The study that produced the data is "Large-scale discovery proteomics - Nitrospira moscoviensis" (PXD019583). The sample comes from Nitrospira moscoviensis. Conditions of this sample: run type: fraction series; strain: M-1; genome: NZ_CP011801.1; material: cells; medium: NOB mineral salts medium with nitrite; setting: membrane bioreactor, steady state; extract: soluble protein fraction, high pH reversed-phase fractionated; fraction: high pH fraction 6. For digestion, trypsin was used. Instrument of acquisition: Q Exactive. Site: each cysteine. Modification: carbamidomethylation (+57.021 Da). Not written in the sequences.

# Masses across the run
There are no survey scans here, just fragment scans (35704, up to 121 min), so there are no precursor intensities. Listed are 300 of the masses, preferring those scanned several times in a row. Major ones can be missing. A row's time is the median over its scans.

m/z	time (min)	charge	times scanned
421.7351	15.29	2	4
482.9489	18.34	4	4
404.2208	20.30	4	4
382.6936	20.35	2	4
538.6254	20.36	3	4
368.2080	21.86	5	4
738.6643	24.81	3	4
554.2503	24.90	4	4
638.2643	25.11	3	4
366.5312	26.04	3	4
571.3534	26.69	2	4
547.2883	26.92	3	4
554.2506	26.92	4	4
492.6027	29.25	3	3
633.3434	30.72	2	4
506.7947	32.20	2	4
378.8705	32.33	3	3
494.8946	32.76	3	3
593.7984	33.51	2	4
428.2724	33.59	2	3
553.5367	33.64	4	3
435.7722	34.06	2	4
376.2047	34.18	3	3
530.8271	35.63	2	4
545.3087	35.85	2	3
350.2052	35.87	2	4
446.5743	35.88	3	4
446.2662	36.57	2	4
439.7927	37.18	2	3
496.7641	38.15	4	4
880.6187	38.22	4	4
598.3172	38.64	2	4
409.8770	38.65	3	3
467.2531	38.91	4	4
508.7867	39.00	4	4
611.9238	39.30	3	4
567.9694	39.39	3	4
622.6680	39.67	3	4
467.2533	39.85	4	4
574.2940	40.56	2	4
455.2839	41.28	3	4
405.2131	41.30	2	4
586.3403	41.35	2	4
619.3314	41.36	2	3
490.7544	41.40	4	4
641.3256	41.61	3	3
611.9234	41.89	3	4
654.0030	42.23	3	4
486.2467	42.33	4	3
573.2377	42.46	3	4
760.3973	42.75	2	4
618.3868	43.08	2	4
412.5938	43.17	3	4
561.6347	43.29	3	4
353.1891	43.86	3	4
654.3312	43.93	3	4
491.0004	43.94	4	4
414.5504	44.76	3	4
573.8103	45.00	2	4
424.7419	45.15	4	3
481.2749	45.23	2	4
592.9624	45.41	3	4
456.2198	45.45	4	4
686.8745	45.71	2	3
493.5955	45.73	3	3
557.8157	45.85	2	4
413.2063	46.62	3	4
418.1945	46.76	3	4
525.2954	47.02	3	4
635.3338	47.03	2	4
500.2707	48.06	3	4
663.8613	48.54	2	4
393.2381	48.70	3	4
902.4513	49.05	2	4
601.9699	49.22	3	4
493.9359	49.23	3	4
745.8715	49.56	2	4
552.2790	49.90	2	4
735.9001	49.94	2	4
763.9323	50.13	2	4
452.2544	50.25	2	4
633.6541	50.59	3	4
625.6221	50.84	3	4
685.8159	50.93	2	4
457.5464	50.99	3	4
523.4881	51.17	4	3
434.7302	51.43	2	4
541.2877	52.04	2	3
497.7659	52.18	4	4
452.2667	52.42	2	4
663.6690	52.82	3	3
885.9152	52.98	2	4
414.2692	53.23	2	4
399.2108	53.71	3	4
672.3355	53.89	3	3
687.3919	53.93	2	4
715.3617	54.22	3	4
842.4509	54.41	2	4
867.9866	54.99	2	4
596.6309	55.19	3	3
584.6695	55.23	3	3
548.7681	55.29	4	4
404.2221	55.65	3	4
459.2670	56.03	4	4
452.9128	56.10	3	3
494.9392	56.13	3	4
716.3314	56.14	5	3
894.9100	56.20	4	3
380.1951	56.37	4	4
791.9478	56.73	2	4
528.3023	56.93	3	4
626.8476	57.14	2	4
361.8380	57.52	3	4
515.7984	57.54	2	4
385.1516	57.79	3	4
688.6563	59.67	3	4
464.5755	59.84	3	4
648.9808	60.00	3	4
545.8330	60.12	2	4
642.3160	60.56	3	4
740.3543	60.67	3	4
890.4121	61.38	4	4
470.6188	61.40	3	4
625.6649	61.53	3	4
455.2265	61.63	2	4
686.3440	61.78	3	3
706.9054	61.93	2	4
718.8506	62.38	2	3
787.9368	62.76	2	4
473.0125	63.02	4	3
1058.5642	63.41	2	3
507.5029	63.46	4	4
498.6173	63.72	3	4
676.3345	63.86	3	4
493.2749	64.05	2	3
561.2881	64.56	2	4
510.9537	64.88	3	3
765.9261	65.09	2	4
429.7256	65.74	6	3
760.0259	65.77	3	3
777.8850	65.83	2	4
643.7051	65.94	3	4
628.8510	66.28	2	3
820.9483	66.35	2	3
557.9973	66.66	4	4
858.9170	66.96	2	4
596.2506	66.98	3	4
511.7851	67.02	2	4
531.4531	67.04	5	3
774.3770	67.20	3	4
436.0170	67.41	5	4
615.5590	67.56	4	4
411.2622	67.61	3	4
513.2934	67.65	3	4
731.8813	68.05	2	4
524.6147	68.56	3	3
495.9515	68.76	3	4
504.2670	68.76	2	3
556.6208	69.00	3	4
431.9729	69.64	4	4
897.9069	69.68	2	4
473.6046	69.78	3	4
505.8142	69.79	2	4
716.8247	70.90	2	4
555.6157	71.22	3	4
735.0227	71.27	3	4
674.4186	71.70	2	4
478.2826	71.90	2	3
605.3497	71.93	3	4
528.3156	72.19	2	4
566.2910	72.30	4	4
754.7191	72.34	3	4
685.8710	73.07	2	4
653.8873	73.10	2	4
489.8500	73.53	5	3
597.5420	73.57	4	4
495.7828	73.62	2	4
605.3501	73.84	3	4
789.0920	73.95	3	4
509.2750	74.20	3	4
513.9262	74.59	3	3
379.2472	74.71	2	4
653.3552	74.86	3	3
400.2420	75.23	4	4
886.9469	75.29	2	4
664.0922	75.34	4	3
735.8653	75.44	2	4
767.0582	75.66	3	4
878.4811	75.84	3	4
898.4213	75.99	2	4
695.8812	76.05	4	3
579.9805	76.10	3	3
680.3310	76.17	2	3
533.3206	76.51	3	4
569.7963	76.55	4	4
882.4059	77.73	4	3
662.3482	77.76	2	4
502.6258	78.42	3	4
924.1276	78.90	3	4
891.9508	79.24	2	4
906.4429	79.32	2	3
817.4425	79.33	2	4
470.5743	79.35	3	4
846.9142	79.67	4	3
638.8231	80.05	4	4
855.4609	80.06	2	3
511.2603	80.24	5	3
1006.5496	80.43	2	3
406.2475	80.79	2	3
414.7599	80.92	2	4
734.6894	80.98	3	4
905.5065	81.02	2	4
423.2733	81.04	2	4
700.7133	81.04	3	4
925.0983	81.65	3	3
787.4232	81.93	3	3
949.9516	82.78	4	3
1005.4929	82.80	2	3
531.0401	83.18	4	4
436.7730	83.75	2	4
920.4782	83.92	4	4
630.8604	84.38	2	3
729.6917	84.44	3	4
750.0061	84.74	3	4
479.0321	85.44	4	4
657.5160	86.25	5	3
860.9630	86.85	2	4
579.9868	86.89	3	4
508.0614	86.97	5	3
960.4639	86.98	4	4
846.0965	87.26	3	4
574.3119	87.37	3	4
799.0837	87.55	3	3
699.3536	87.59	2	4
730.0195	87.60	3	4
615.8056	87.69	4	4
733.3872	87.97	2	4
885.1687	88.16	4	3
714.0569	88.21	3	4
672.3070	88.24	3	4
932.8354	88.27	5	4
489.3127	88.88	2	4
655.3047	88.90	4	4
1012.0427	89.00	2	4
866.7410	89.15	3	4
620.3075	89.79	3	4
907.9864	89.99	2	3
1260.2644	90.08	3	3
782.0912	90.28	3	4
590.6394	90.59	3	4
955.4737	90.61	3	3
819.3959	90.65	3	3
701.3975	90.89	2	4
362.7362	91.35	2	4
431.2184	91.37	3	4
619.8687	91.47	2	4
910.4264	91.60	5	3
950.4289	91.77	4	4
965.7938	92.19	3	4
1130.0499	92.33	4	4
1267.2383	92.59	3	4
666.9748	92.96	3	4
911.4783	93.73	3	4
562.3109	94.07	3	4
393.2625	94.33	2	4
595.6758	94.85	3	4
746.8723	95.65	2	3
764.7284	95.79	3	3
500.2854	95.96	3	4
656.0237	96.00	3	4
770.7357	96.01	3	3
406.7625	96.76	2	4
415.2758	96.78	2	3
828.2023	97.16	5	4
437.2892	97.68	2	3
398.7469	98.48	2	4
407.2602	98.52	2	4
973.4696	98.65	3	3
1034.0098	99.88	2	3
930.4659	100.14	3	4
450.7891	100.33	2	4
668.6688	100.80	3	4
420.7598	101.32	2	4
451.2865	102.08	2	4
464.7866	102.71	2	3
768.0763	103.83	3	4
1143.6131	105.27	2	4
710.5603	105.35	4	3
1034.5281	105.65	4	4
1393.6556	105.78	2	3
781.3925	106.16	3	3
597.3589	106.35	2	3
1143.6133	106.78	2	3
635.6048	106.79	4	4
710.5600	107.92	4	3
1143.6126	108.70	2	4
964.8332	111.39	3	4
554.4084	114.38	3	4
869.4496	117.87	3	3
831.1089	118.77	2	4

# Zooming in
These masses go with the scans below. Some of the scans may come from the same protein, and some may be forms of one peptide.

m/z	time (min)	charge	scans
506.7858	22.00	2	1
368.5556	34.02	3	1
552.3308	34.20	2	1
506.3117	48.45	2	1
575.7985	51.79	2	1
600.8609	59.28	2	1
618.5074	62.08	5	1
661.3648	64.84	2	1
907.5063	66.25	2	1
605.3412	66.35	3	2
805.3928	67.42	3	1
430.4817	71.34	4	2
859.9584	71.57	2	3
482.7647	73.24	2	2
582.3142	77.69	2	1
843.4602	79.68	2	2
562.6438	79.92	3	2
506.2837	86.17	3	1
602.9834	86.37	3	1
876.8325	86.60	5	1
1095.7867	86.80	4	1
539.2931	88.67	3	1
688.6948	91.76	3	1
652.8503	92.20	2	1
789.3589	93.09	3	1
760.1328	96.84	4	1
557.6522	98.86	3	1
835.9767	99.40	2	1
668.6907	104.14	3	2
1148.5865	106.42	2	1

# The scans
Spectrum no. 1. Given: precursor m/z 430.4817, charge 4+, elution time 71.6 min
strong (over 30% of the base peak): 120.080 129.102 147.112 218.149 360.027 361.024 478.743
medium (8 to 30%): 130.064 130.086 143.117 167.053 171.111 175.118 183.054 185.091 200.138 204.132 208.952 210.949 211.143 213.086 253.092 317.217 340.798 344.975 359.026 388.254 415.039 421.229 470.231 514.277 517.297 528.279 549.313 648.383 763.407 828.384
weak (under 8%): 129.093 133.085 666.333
Leading candidate: KYDLALHDVFEAVAK
Match confidence: confident
Protein: Cation efflux system protein CzcA (czcA, A0A0K2GDU9)
Fragment annotation:
immonium F	120.080
y1-H2O	129.102
y1-NH3	130.086
int AV-CO	143.117
y1	147.112
int AV	171.111
y2-H2O	200.138
y2	218.149
int HD	253.092
y3	317.217
y4	388.254
b7(2+)	421.229
b8-NH3(2+)	470.231
b8(2+)	478.743
y5	517.297
b9(2+)	528.279
b11(2+)	666.333

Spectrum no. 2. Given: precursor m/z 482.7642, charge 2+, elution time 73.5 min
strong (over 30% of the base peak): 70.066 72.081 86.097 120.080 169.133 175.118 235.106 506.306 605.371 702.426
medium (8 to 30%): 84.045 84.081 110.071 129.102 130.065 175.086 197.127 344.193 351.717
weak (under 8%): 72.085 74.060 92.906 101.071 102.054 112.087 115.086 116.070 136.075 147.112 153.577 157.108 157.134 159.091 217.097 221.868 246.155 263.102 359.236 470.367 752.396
Leading candidate: DFPVFLAR
Match confidence: confident
Protein: Iron-containing redox enzyme family protein (NITMOv2_2372, A0A0K2GDV4)
Fragment annotation:
immonium P	70.066
immonium V	72.081
immonium L/I	86.097
immonium R-NH3	112.087
immonium F	120.080
y1-H2O	157.108
int PV-CO	169.133
y1	175.118
int PV	197.127
a2	235.106
y2	246.155
b2	263.102
int FPV	344.193
y6(2+)	351.717
y3	359.236
y4	506.306
y5	605.371
y6	702.426

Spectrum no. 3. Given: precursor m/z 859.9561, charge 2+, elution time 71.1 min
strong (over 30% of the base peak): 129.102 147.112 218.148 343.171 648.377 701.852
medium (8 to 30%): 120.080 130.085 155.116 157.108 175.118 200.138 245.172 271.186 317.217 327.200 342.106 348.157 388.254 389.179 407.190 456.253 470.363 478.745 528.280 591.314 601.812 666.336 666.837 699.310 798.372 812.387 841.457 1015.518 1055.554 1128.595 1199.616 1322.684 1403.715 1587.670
Same neutral mass as scan 1, at another charge and at about the same time. The peaks in common include scan 1's b8(2+), b9(2+), b11(2+), y1, y2, y3 and y4.
Leading candidate: KYDLALHDVFEAVAK
Match confidence: confident
Protein: Cation efflux system protein CzcA (czcA, A0A0K2GDU9)
Fragment annotation:
immonium F	120.080
y1-H2O	129.102
y1-NH3	130.085
y1	147.112
y2-H2O	200.138
y2	218.148
y3	317.217
int FEA	348.157
y4	388.254
b3-H2O	389.179
b3	407.190
b8(2+)	478.745
b9(2+)	528.280
b5	591.314
b10(2+)	601.812
b11(2+)	666.336
b11(2+)+i	666.837
b12(2+)	701.852
b7	841.457
y9	1015.518
b9	1055.554
y10	1128.595

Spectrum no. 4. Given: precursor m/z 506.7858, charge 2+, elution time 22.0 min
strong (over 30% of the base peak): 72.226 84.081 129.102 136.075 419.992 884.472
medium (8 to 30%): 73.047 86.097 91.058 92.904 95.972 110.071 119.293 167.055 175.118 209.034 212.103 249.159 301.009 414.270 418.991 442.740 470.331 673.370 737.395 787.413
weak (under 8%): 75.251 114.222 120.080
Leading candidate: KPNVNVWR
Match confidence: confident
Protein: DUF3592 domain-containing protein (NITMOv2_1065, A0A0K2G954)
Fragment annotation:
immonium K-NH3	84.081
y1	175.118
y7(2+)	442.740
y5	673.370
y6	787.413
y7	884.472

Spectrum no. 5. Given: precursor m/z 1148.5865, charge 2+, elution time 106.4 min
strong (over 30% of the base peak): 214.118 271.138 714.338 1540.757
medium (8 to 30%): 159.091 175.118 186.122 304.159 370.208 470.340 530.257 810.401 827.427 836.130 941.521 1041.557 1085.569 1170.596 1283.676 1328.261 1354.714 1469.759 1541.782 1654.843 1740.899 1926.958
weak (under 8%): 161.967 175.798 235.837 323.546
Leading candidate: NVGVWSIADAIETLLPSPEER
Match confidence: confident
Protein: Elongation factor G (fusA, A0A0K2GC98)
Fragment annotation:
immonium W	159.091
y1	175.118
a2	186.122
b2	214.118
b3	271.138
y2	304.159
b4	370.208
y4	530.257
y6	714.338
b8-NH3	810.401
b8	827.427
y9	1041.557
y10	1170.596
y11	1283.676
y12	1354.714
b14	1469.759
y14	1540.757
y16	1740.899
y17	1926.958

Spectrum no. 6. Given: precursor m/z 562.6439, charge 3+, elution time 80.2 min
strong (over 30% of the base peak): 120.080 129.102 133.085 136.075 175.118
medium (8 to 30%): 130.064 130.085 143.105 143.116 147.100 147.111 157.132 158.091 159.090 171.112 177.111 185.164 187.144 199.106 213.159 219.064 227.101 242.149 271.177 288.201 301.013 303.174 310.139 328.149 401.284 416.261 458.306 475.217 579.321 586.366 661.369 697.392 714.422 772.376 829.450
Leading candidate: GVPETFIIDQQGIIR
Match confidence: confident
Protein: Thiol-disulfide oxidoreductase ResA (resA, A0A0K2G859)
Fragment annotation:
immonium F	120.080
a2	129.102
int GI-CO	143.116
y1-NH3	158.091
int GI	171.112
y1	175.118
int PE-CO	199.106
int PE	227.101
y2-NH3	271.177
y2	288.201
int PET-H2O	310.139
int PET	328.149
y3	401.284
y4	458.306
int PETF	475.217
y5	586.366
y6-NH3	697.392
y6	714.422
y7	829.450

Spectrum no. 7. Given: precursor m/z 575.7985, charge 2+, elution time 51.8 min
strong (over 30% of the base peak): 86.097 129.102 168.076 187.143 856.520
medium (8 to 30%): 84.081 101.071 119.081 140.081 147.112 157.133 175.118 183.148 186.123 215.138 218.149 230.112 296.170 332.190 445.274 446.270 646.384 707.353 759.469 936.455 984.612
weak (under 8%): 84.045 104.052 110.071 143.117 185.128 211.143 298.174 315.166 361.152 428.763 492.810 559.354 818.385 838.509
Leading candidate: TLTQMMLNAK
Match confidence: confident
Protein: Lasso RiPP family leader peptide-containing protein (NITMOv2_2454, A0A0K2GE38)
Fragment annotation:
immonium Q-NH3	84.045
immonium K-NH3	84.081
immonium L/I	86.097
immonium Q	101.071
immonium M	104.052
y1-H2O	129.102
y1	147.112
a2	187.143
b2	215.138
y2	218.149
b3-H2O	298.174
y3-NH3	315.166
y3	332.190
int TQM	361.152
y4	445.274
y6	707.353
y7-NH3	818.385
y8	936.455

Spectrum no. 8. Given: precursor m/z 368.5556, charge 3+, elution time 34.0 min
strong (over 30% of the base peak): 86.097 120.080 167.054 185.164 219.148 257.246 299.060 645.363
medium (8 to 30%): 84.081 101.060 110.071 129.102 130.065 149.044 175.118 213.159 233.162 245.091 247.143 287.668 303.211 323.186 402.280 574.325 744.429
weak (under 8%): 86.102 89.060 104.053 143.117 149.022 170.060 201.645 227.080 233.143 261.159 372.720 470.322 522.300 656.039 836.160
Leading candidate: VLFVAGDVKR
Match confidence: confident
Protein: Glycosyl transferase family 1 domain-containing protein (NITMOv2_3507, A0A0K2GGE1)
Fragment annotation:
immonium K-NH3	84.081
immonium L/I	86.097
immonium F	120.080
y1	175.118
a2	185.164
y3(2+)	201.645
b2	213.159
int FV-CO	219.148
int LF-CO	233.162
int FV	247.143
int LF	261.159
y5(2+)	287.668
y2	303.211
y6(2+)	323.186
y7(2+)	372.720
y3	402.280
y5	574.325
y6	645.363
y7	744.429

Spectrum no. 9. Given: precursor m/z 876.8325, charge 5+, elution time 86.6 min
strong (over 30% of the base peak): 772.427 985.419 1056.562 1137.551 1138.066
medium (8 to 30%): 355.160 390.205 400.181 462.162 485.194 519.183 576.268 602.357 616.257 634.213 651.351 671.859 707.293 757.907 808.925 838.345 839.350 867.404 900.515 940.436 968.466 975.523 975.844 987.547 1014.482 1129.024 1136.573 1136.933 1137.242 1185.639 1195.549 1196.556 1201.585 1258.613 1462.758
Leading candidate: SELGNDPQEPNASDPVVLLKPMDEWTTAGTKPELDDAIRK via the M+3 peak
Match confidence: doubtful
Other contenders: SELGNDPQEPN(deam)ASDPVVLLKPMDEWTTAGTKPELDDAIRK via the M+2 peak - doubtful
Either deamidation, or the instrument picked a heavier isotope.
Protein: Cation efflux system protein CzcA (czcA, A0A0K2GDU9), if the peptide is right
Fragment annotation (first sequence):
int PQE	355.160
int LGND	400.181
int PNASD	485.194
y5	602.357
b6	616.257
y12(2+)	671.859
y14(2+)	757.907
y18-H2O(2+)	1014.482
y9	1056.562
y20-NH3(2+)	1129.024
y31(3+)	1136.573
y20(2+)	1137.551
y21(2+)	1201.585

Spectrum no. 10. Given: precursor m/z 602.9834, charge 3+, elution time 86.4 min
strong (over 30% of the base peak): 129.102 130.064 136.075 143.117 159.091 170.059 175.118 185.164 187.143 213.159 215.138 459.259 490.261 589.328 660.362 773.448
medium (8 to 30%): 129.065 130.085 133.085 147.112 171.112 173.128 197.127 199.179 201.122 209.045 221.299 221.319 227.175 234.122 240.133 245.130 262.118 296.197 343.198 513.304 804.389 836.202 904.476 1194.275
Leading candidate: NFEKDGLVMLAVSIDR
Match confidence: confident
Protein: Thiol-disulfide oxidoreductase ResA (resA, A0A0K2G859)
Fragment annotation:
y1	175.118
a2	234.122
b2	262.118
y4	490.261
y5	589.328
y6	660.362
y7	773.448
b7	804.389

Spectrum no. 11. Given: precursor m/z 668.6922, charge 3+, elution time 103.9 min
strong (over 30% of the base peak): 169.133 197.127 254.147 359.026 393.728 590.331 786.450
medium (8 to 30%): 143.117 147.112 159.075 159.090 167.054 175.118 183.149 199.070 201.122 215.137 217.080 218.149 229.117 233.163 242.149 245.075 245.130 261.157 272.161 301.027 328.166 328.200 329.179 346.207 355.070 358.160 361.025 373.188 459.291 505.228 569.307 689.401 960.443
Leading candidate: GTLFLDEISELPVMLQAK
Match confidence: confident
Protein: Transcriptional regulatory protein ZraR (zraR, A0A0K2GHG5)
Fragment annotation:
y1	147.112
b2	159.075
int PV-CO	169.133
int PV	197.127
int SE-H2O	199.070
y2-NH3	201.122
int TL	215.137
int SE	217.080
y2	218.149
int LD	229.117
int LF-CO	233.163
int LQ	242.149
int DE	245.075
int ML	245.130
b3-H2O	254.147
int LF	261.157
b3	272.161
int PVM	328.166
y3-NH3	329.179
y3	346.207
int LDE	358.160
int MLQ	373.188
y7(2+)	393.728
y4	459.291
int FLDE	505.228
int PVMLQ	569.307
y5	590.331
y6	689.401
y7	786.450

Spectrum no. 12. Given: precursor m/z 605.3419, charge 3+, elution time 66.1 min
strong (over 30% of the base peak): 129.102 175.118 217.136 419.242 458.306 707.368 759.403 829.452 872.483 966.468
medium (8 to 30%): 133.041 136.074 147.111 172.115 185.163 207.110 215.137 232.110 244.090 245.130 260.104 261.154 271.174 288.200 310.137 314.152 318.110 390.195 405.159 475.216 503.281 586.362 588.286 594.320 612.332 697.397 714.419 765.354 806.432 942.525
Compared with scan 6, the neutral mass is about 128.09 Da heavier. Shared peaks include that scan's y1, y2, y4, y5, y6 and y7.
Leading candidate: KGVPETFIIDQQGIIR
Match confidence: confident
Protein: Thiol-disulfide oxidoreductase ResA (resA, A0A0K2G859)
Fragment annotation:
y1	175.118
int DQ	244.090
y2-NH3	271.174
y2	288.200
y4	458.306
int PETF	475.216
y5	586.362
b6-H2O	594.320
b6	612.332
y6-NH3	697.397
b13(2+)	707.368
y6	714.419
b7	759.403
y14-NH3(2+)	806.432
y7	829.452
b8	872.483
y8	942.525

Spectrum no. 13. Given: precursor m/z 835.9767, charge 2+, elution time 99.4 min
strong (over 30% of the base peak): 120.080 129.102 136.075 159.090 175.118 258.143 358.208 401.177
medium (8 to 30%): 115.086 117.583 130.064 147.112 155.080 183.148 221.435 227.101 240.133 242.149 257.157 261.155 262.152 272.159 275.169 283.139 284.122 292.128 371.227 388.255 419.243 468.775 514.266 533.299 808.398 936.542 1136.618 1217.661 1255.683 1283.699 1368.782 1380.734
Leading candidate: REDIPLLVEAFLQK
Match confidence: confident
Protein: Transcriptional regulatory protein ZraR (zraR, A0A0K2GHG5)
Fragment annotation:
immonium F	120.080
y1-H2O	129.102
y1	147.112
y2-NH3	258.143
y2	275.169
y3-NH3	371.227
y3	388.255
b3	401.177
b7(2+)	419.243
b8(2+)	468.775
b4	514.266
b9(2+)	533.299
b8	936.542
b10	1136.618
b11	1283.699
y12-NH3	1368.782

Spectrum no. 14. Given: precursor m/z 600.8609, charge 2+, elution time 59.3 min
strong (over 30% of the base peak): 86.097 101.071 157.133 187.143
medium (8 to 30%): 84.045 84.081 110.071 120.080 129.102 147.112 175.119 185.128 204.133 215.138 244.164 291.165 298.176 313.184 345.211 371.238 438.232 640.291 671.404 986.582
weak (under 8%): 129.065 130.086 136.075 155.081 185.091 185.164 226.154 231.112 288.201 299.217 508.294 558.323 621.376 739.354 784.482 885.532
Leading candidate: TLTTLLNVTPK
Match confidence: confident
Protein: Thiol-disulfide oxidoreductase ResA (resA, A0A0K2G859)
Fragment annotation:
immonium K-NH3	84.081
immonium L/I	86.097
y1-H2O	129.102
y1-NH3	130.086
y1	147.112
a2	187.143
b2	215.138
y2-H2O	226.154
y2	244.164
b3-H2O	298.176
y3	345.211
y5	558.323
y6	671.404
y7	784.482
y8	885.532
y9	986.582

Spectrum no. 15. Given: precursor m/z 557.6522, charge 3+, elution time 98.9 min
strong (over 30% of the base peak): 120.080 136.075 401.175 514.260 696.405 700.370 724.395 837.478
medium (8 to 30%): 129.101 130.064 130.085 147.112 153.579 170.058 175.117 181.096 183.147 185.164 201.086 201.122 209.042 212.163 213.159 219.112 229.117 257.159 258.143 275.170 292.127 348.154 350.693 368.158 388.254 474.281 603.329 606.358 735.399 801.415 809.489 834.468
The same neutral mass as scan 13, at another charge. The peaks in common include that scan's b3, b4, y1, y2 and y3.
Leading candidate: REDIPLLVEAFLQK
Match confidence: confident
Protein: Transcriptional regulatory protein ZraR (zraR, A0A0K2GHG5)
Fragment annotation:
immonium F	120.080
y1-H2O	129.101
y1-NH3	130.085
y1	147.112
int LV-CO	185.164
int EA	201.086
int DI-CO	201.122
int LV	213.159
int AF	219.112
int DI	229.117
y2-H2O	257.159
y2-NH3	258.143
y2	275.170
int EAF	348.154
y3	388.254
b3	401.175
y8(2+)	474.281
b4	514.260
y5	606.358
a6	696.405
b6	724.395
y6	735.399
a7	809.489
y7	834.468
b7	837.478

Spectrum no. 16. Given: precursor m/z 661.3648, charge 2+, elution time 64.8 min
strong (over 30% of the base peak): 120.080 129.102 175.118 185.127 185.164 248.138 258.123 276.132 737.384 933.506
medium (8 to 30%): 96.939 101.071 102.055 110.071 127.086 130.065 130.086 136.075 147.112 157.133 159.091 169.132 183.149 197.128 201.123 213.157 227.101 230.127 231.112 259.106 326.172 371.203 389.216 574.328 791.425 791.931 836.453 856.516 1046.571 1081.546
Leading candidate: QFLPVYAGSAIR
Match confidence: confident
Protein: Elongation factor G (fusA, A0A0K2GC98)
Fragment annotation:
a1	101.071
immonium F	120.080
immonium Y	136.075
int AI-CO	157.133
int PV-CO	169.132
y1	175.118
int AI	185.127
int PV	197.128
a2	248.138
b2-H2O	258.123
b2-NH3	259.106
b2	276.132
b3-H2O	371.203
b3	389.216
y6	574.328
y7	737.384
y8	836.453
y9	933.506

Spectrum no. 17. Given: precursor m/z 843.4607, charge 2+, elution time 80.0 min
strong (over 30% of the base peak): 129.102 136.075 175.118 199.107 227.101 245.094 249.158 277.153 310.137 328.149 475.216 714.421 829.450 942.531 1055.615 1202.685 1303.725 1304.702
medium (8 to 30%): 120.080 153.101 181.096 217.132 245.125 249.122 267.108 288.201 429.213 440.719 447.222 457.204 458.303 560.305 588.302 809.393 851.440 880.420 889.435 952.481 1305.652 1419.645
Same neutral mass as scan 6, at another charge and at about the same time. The peaks in common include that scan's y1, y2, y4, y6 and y7.
Leading candidate: GVPETFIIDQQGIIR
Match confidence: confident
Protein: Thiol-disulfide oxidoreductase ResA (resA, A0A0K2G859)
Fragment annotation:
immonium F	120.080
a2	129.102
y1	175.118
y2	288.201
int PET-H2O	310.137
int PET	328.149
y4	458.303
int PETF	475.216
int PETFI	588.302
y6	714.421
y7	829.450
y8	942.531
y9	1055.615
y10	1202.685
y11	1303.725

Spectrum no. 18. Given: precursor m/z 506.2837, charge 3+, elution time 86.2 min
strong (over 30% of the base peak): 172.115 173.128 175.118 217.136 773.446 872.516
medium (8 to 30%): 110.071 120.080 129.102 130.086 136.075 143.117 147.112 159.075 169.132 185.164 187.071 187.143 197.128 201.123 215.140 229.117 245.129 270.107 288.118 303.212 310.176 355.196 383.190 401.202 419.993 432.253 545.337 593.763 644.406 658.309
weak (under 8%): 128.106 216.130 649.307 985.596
Leading candidate: MIADTIVEVLEKR
Match confidence: confident
Protein: Glycosyl transferase family 1 domain-containing protein (NITMOv2_3507, A0A0K2GGE1)
Fragment annotation:
y1	175.118
a2	217.136
b2	245.129
int ADT-H2O	270.107
int ADT	288.118
y2	303.212
int IADT	401.202
y3	432.253
y4	545.337
y5	644.406
y6	773.446
y7	872.516
y8	985.596

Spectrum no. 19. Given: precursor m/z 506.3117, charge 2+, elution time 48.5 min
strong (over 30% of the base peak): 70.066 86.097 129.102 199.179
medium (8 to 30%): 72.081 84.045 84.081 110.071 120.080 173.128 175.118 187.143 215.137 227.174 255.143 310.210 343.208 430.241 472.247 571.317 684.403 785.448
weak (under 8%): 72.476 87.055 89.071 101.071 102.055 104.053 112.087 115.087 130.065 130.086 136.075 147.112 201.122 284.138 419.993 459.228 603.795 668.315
Leading candidate: LLTIVEAPR
Match confidence: confident
Protein: Probable inorganic carbon transporter subunit DabA (dabA, A0A0K2GEZ8)
Fragment annotation:
immonium P	70.066
immonium V	72.081
immonium E-H2O	84.045
immonium L/I	86.097
immonium E	102.055
immonium R-NH3	112.087
y1	175.118
int LT-CO	187.143
a2	199.179
int LT	215.137
b2	227.174
y2-NH3	255.143
b3-H2O	310.210
y3	343.208
y4	472.247
y5	571.317
y6	684.403
y7	785.448

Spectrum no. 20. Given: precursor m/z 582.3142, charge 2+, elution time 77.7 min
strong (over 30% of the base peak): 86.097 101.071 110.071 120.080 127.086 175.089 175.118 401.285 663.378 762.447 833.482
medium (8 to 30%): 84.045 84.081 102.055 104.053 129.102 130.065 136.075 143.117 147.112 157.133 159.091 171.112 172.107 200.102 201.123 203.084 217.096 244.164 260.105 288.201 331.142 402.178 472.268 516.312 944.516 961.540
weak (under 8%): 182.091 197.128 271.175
Leading candidate: AMQAVFDLIR
Match confidence: confident
Protein: Transcriptional regulatory protein ZraR (zraR, A0A0K2GHG5)
Fragment annotation:
immonium Q-NH3	84.045
immonium L/I	86.097
immonium Q	101.071
immonium M	104.053
immonium F	120.080
int AV-CO	143.117
int AV	171.112
int QA-CO	172.107
a2	175.089
y1	175.118
int QA	200.102
b2	203.084
int MQ	260.105
y2-NH3	271.175
y2	288.201
b3	331.142
y3	401.285
b4	402.178
y8-H2O(2+)	472.268
y4	516.312
y5	663.378
y6	762.447
y7	833.482
y8-NH3	944.516
y8	961.540

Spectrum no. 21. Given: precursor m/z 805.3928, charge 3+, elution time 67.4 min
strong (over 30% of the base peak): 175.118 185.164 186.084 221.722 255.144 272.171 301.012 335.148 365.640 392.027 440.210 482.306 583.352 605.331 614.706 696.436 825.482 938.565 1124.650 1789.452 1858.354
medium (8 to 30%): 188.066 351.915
Leading candidate: KQTGGHGQYGDCWLELTPLPR via the M+1 peak
Match confidence: fairly confident
Protein: Elongation factor G (fusA, A0A0K2GC98)
Fragment annotation:
y1	175.118
y2-NH3	255.144
y2	272.171
y4	482.306
y5	583.352
y6	696.436
y7	825.482
y8	938.565
y9	1124.650

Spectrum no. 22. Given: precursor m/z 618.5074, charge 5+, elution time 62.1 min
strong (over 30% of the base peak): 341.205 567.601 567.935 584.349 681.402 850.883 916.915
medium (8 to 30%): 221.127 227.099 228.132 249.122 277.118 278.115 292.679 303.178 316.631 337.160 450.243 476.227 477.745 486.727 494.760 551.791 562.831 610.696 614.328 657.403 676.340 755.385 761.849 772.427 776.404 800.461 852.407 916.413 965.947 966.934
Leading candidate: AHQLVEAGHRHDAYDMVVNYTPPALQR
Match confidence: fairly confident
Protein: Iron-containing redox enzyme family protein (NITMOv2_2372, A0A0K2GDV4)
Fragment annotation:
int NY	278.115
y5(2+)	292.679
y2	303.178
b3	337.160
y6(2+)	341.205
b4	450.243
b15(3+)	567.601
b15(3+)+i	567.935
y5	584.349
b12(2+)	676.340
y6	681.402
b15(2+)	850.883
b16(2+)	916.413
b16(2+)+i	916.915
b17(2+)	965.947

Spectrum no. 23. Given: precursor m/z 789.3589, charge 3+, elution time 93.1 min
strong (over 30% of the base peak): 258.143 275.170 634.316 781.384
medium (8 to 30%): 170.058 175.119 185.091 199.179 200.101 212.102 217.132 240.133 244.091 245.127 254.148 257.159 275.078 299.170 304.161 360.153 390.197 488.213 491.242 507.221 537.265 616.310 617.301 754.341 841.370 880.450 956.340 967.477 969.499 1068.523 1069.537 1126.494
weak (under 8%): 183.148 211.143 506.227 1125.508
Leading candidate: no reliable match

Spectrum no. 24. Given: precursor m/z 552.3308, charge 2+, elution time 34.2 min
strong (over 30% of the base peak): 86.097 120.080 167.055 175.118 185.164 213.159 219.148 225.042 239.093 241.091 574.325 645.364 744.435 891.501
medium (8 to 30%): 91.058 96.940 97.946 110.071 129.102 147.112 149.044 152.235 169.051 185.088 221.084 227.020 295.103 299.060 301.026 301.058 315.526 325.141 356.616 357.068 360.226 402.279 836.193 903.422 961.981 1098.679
The same neutral mass as scan 8, at another charge and at about the same time. Recurring here: scan 8's b2, y1, y3, y5, y6 and y7.
Leading candidate: VLFVAGDVKR
Match confidence: confident
Protein: Glycosyl transferase family 1 domain-containing protein (NITMOv2_3507, A0A0K2GGE1)
Fragment annotation:
immonium L/I	86.097
immonium F	120.080
y1	175.118
a2	185.164
b2	213.159
b3	360.226
y3	402.279
y5	574.325
y6	645.364
y7	744.435
y8	891.501

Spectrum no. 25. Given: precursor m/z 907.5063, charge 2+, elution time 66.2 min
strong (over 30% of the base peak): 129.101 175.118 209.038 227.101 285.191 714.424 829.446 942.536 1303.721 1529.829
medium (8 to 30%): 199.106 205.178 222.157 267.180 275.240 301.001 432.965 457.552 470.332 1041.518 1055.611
The same neutral mass as scan 12, in a different charge state and at about the same time. Shared peaks include scan 12's y1, y6, y7 and y8.
Leading candidate: KGVPETFIIDQQGIIR
Match confidence: fairly confident
Protein: Thiol-disulfide oxidoreductase ResA (resA, A0A0K2G859)
Fragment annotation:
y1	175.118
int PE-CO	199.106
int PE	227.101
b3-H2O	267.180
b3	285.191
y6	714.424
y7	829.446
y8	942.536
y9	1055.611
y11	1303.721
y13	1529.829

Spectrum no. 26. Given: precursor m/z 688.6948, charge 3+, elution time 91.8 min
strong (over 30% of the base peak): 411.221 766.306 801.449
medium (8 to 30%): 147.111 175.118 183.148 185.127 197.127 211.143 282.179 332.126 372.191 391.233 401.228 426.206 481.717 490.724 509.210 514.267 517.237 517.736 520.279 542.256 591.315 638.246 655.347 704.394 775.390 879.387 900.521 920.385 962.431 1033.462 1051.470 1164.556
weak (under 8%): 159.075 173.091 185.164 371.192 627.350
Leading candidate: ANDHAEQITALVPLAEMLK
Match confidence: confident
Protein: Elongation factor G (fusA, A0A0K2GC98)
Fragment annotation:
y1	147.111
int TA	173.091
int PL-CO	183.148
int AL	185.127
int VP	197.127
int PL	211.143
int PLA	282.179
int AEM	332.126
int EQI	371.192
y3	391.233
y7(2+)	401.228
int PLAE	411.221
b9-H2O(2+)	481.717
b9(2+)	490.724
b5	509.210
b10-H2O(2+)	517.237
b10-NH3(2+)	517.736
y4	520.279
int PLAEM	542.256
y5	591.315
b6	638.246
int PLAEML	655.347
y6	704.394
b7	766.306
y7	801.449
b8	879.387
y8	900.521
b9-H2O	962.431
b10-H2O	1033.462
b10	1051.470
b11	1164.556

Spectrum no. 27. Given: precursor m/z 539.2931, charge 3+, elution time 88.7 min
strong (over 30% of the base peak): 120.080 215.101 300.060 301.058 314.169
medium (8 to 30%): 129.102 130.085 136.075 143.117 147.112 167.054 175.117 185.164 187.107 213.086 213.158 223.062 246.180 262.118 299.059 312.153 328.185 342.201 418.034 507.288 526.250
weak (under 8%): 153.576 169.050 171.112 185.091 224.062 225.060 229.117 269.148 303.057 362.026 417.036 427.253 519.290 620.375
Leading candidate: GLPDVVDVNSIGGFVK
Match confidence: fairly confident
Protein: Cation efflux system protein CzcA (czcA, A0A0K2GDU9)
Fragment annotation:
immonium F	120.080
y1-H2O	129.102
y1-NH3	130.085
a2	143.117
y1	147.112
b2	171.112
y2	246.180
y5	507.288
y6	620.375

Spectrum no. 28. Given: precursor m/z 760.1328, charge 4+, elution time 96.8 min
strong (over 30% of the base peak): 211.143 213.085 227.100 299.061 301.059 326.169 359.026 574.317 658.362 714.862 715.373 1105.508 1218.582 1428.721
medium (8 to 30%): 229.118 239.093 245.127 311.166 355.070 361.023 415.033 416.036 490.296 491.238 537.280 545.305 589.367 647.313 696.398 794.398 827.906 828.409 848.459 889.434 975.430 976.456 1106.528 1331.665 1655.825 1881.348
Leading candidate: KDAPFVPVNCAAIPEPLLESELFGHMR
Match confidence: fairly confident
Protein: Transcriptional regulatory protein ZraR (zraR, A0A0K2GHG5)
Fragment annotation:
b2-NH3	227.100
int PVN	311.166
y5	647.313
b6	658.362
y12(2+)	714.862
y14(2+)	827.906
y14(2+)+i	828.409
y7	889.434
y8	976.456
y9	1105.508
y10	1218.582
y11	1331.665
y12	1428.721

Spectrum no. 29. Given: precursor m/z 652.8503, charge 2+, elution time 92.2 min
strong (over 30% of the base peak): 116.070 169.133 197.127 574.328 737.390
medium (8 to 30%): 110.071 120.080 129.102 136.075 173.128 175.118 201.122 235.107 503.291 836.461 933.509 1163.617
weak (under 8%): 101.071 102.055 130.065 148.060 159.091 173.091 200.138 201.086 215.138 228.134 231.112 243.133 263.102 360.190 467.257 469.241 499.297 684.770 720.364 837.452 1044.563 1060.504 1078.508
Against scan 16, the neutral mass is about 17.03 Da lighter. Recurring here: scan 16's y1, y6, y7, y8 and y9.
Leading candidate: (pyro)-QFLPVYAGSAIR
Match confidence: confident
Protein: Elongation factor G (fusA, A0A0K2GC98)
Fragment annotation:
immonium Q	101.071
immonium F	120.080
immonium Y	136.075
int PV-CO	169.133
y1	175.118
int PV	197.127
a2	231.112
int YA	235.107
y7-H2O(2+)	360.190
y9(2+)	467.257
b4	469.241
y5	503.291
y6	574.328
y7-NH3	720.364
y7	737.390
y8	836.461
y9	933.509

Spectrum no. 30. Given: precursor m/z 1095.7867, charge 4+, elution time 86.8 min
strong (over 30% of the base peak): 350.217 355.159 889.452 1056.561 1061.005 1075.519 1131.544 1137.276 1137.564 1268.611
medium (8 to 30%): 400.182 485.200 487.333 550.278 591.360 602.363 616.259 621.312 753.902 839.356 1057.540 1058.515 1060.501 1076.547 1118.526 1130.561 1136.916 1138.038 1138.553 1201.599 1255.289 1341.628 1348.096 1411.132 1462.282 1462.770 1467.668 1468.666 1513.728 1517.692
Leading candidate: SELGNDPQEPN(deam)ASDPVVLLKPMDEWTTAGTKPELDDAIRK via the M+2 peak
Match confidence: doubtful
Other contenders: SELGNDPQEPNASDPVVLLKPMDEWTTAGTKPELDDAIRK via the M+3 peak - doubtful; SELGNDPQ(deam)EPNASDPVVLLKPMDEWTTAGTKPELDDAIRK via the M+2 peak - doubtful
Either deamidation, or the instrument picked a heavier isotope.
Protein: Cation efflux system protein CzcA (czcA, A0A0K2GDU9), if the peptide is right
Fragment annotation (first sequence):
y4	487.333
y5	602.363
b6	616.259
y9	1056.561
y31(3+)	1136.916
y20(2+)	1137.564
y21(2+)	1201.599
y26(2+)	1462.282

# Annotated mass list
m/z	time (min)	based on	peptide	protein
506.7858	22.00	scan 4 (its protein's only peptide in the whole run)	KPNVNVWR	DUF3592 domain-containing protein (A0A0K2G954) (rests on one peptide)
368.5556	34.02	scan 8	VLFVAGDVKR	Glycosyl transferase family 1 domain-containing protein (A0A0K2GGE1)
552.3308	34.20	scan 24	VLFVAGDVKR	Glycosyl transferase family 1 domain-containing protein (A0A0K2GGE1)
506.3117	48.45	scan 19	LLTIVEAPR	dabA
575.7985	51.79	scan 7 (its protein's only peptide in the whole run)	TLTQMMLNAK	Lasso RiPP family leader peptide-containing protein (A0A0K2GE38) (rests on one peptide)
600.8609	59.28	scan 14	TLTTLLNVTPK	resA
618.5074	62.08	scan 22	AHQLVEAGHRHDAYDMVVNYTPPALQR	Iron-containing redox enzyme family protein (A0A0K2GDV4)
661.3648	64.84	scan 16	QFLPVYAGSAIR	fusA
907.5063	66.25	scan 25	KGVPETFIIDQQGIIR	resA
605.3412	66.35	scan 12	KGVPETFIIDQQGIIR	resA
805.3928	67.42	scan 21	KQTGGHGQYGDCWLELTPLPR via the M+1 peak	fusA
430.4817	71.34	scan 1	KYDLALHDVFEAVAK	czcA
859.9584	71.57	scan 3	KYDLALHDVFEAVAK	czcA
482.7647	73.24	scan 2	DFPVFLAR	Iron-containing redox enzyme family protein (A0A0K2GDV4)
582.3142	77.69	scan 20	AMQAVFDLIR	zraR
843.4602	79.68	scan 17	GVPETFIIDQQGIIR	resA
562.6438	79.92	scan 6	GVPETFIIDQQGIIR	resA
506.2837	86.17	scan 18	MIADTIVEVLEKR	Glycosyl transferase family 1 domain-containing protein (A0A0K2GGE1)
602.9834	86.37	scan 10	NFEKDGLVMLAVSIDR	resA
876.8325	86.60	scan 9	SELGNDPQEPNASDPVVLLKPMDEWTTAGTKPELDDAIRK via the M+3 peak (only a guess)	czcA, if the peptide is right
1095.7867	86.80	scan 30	SELGNDPQEPN(deam)ASDPVVLLKPMDEWTTAGTKPELDDAIRK via the M+2 peak (only a guess)	czcA, if the peptide is right
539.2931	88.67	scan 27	GLPDVVDVNSIGGFVK	czcA
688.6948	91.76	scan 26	ANDHAEQITALVPLAEMLK	fusA
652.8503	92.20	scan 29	(pyro)-QFLPVYAGSAIR	fusA
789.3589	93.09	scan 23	unlabelled	-
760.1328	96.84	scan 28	KDAPFVPVNCAAIPEPLLESELFGHMR	zraR
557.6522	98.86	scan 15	REDIPLLVEAFLQK	zraR
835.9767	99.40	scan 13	REDIPLLVEAFLQK	zraR
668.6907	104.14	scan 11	GTLFLDEISELPVMLQAK	zraR
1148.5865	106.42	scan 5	NVGVWSIADAIETLLPSPEER	fusA

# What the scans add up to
- Scans 1, 3 and 27: 2 peptides of Cation efflux system protein CzcA (czcA, A0A0K2GDU9). These scans cover residues 177-192 and 205-219 of its 1055 residues. Scans 9 and 30 may belong here too.
- Scans 2 and 22: 2 peptides of Iron-containing redox enzyme family protein (NITMOv2_2372, A0A0K2GDV4). These scans cover residues 53-60 and 193-219 of its 248 residues.
- Scans 5, 16, 21, 26 and 29: 4 peptides of Elongation factor G (fusA, A0A0K2GC98). These scans cover residues 250-282, 498-518 and 635-653 of its 700 residues.
- Scans 6, 10, 12, 14, 17 and 25: 4 peptides of Thiol-disulfide oxidoreductase ResA (resA, A0A0K2G859). These scans cover residues 103-118, 153-168 and 185-195 of its 211 residues.
- Scans 8, 18 and 24: 2 peptides of Glycosyl transferase family 1 domain-containing protein (NITMOv2_3507, A0A0K2GGE1). These scans cover residues 3-12 and 300-312 of its 359 residues.
- Scans 11, 13, 15, 20 and 28: 4 peptides of Transcriptional regulatory protein ZraR (zraR, A0A0K2GHG5). These scans cover residues 154-163, 196-222, 242-259 and 323-336 of its 459 residues.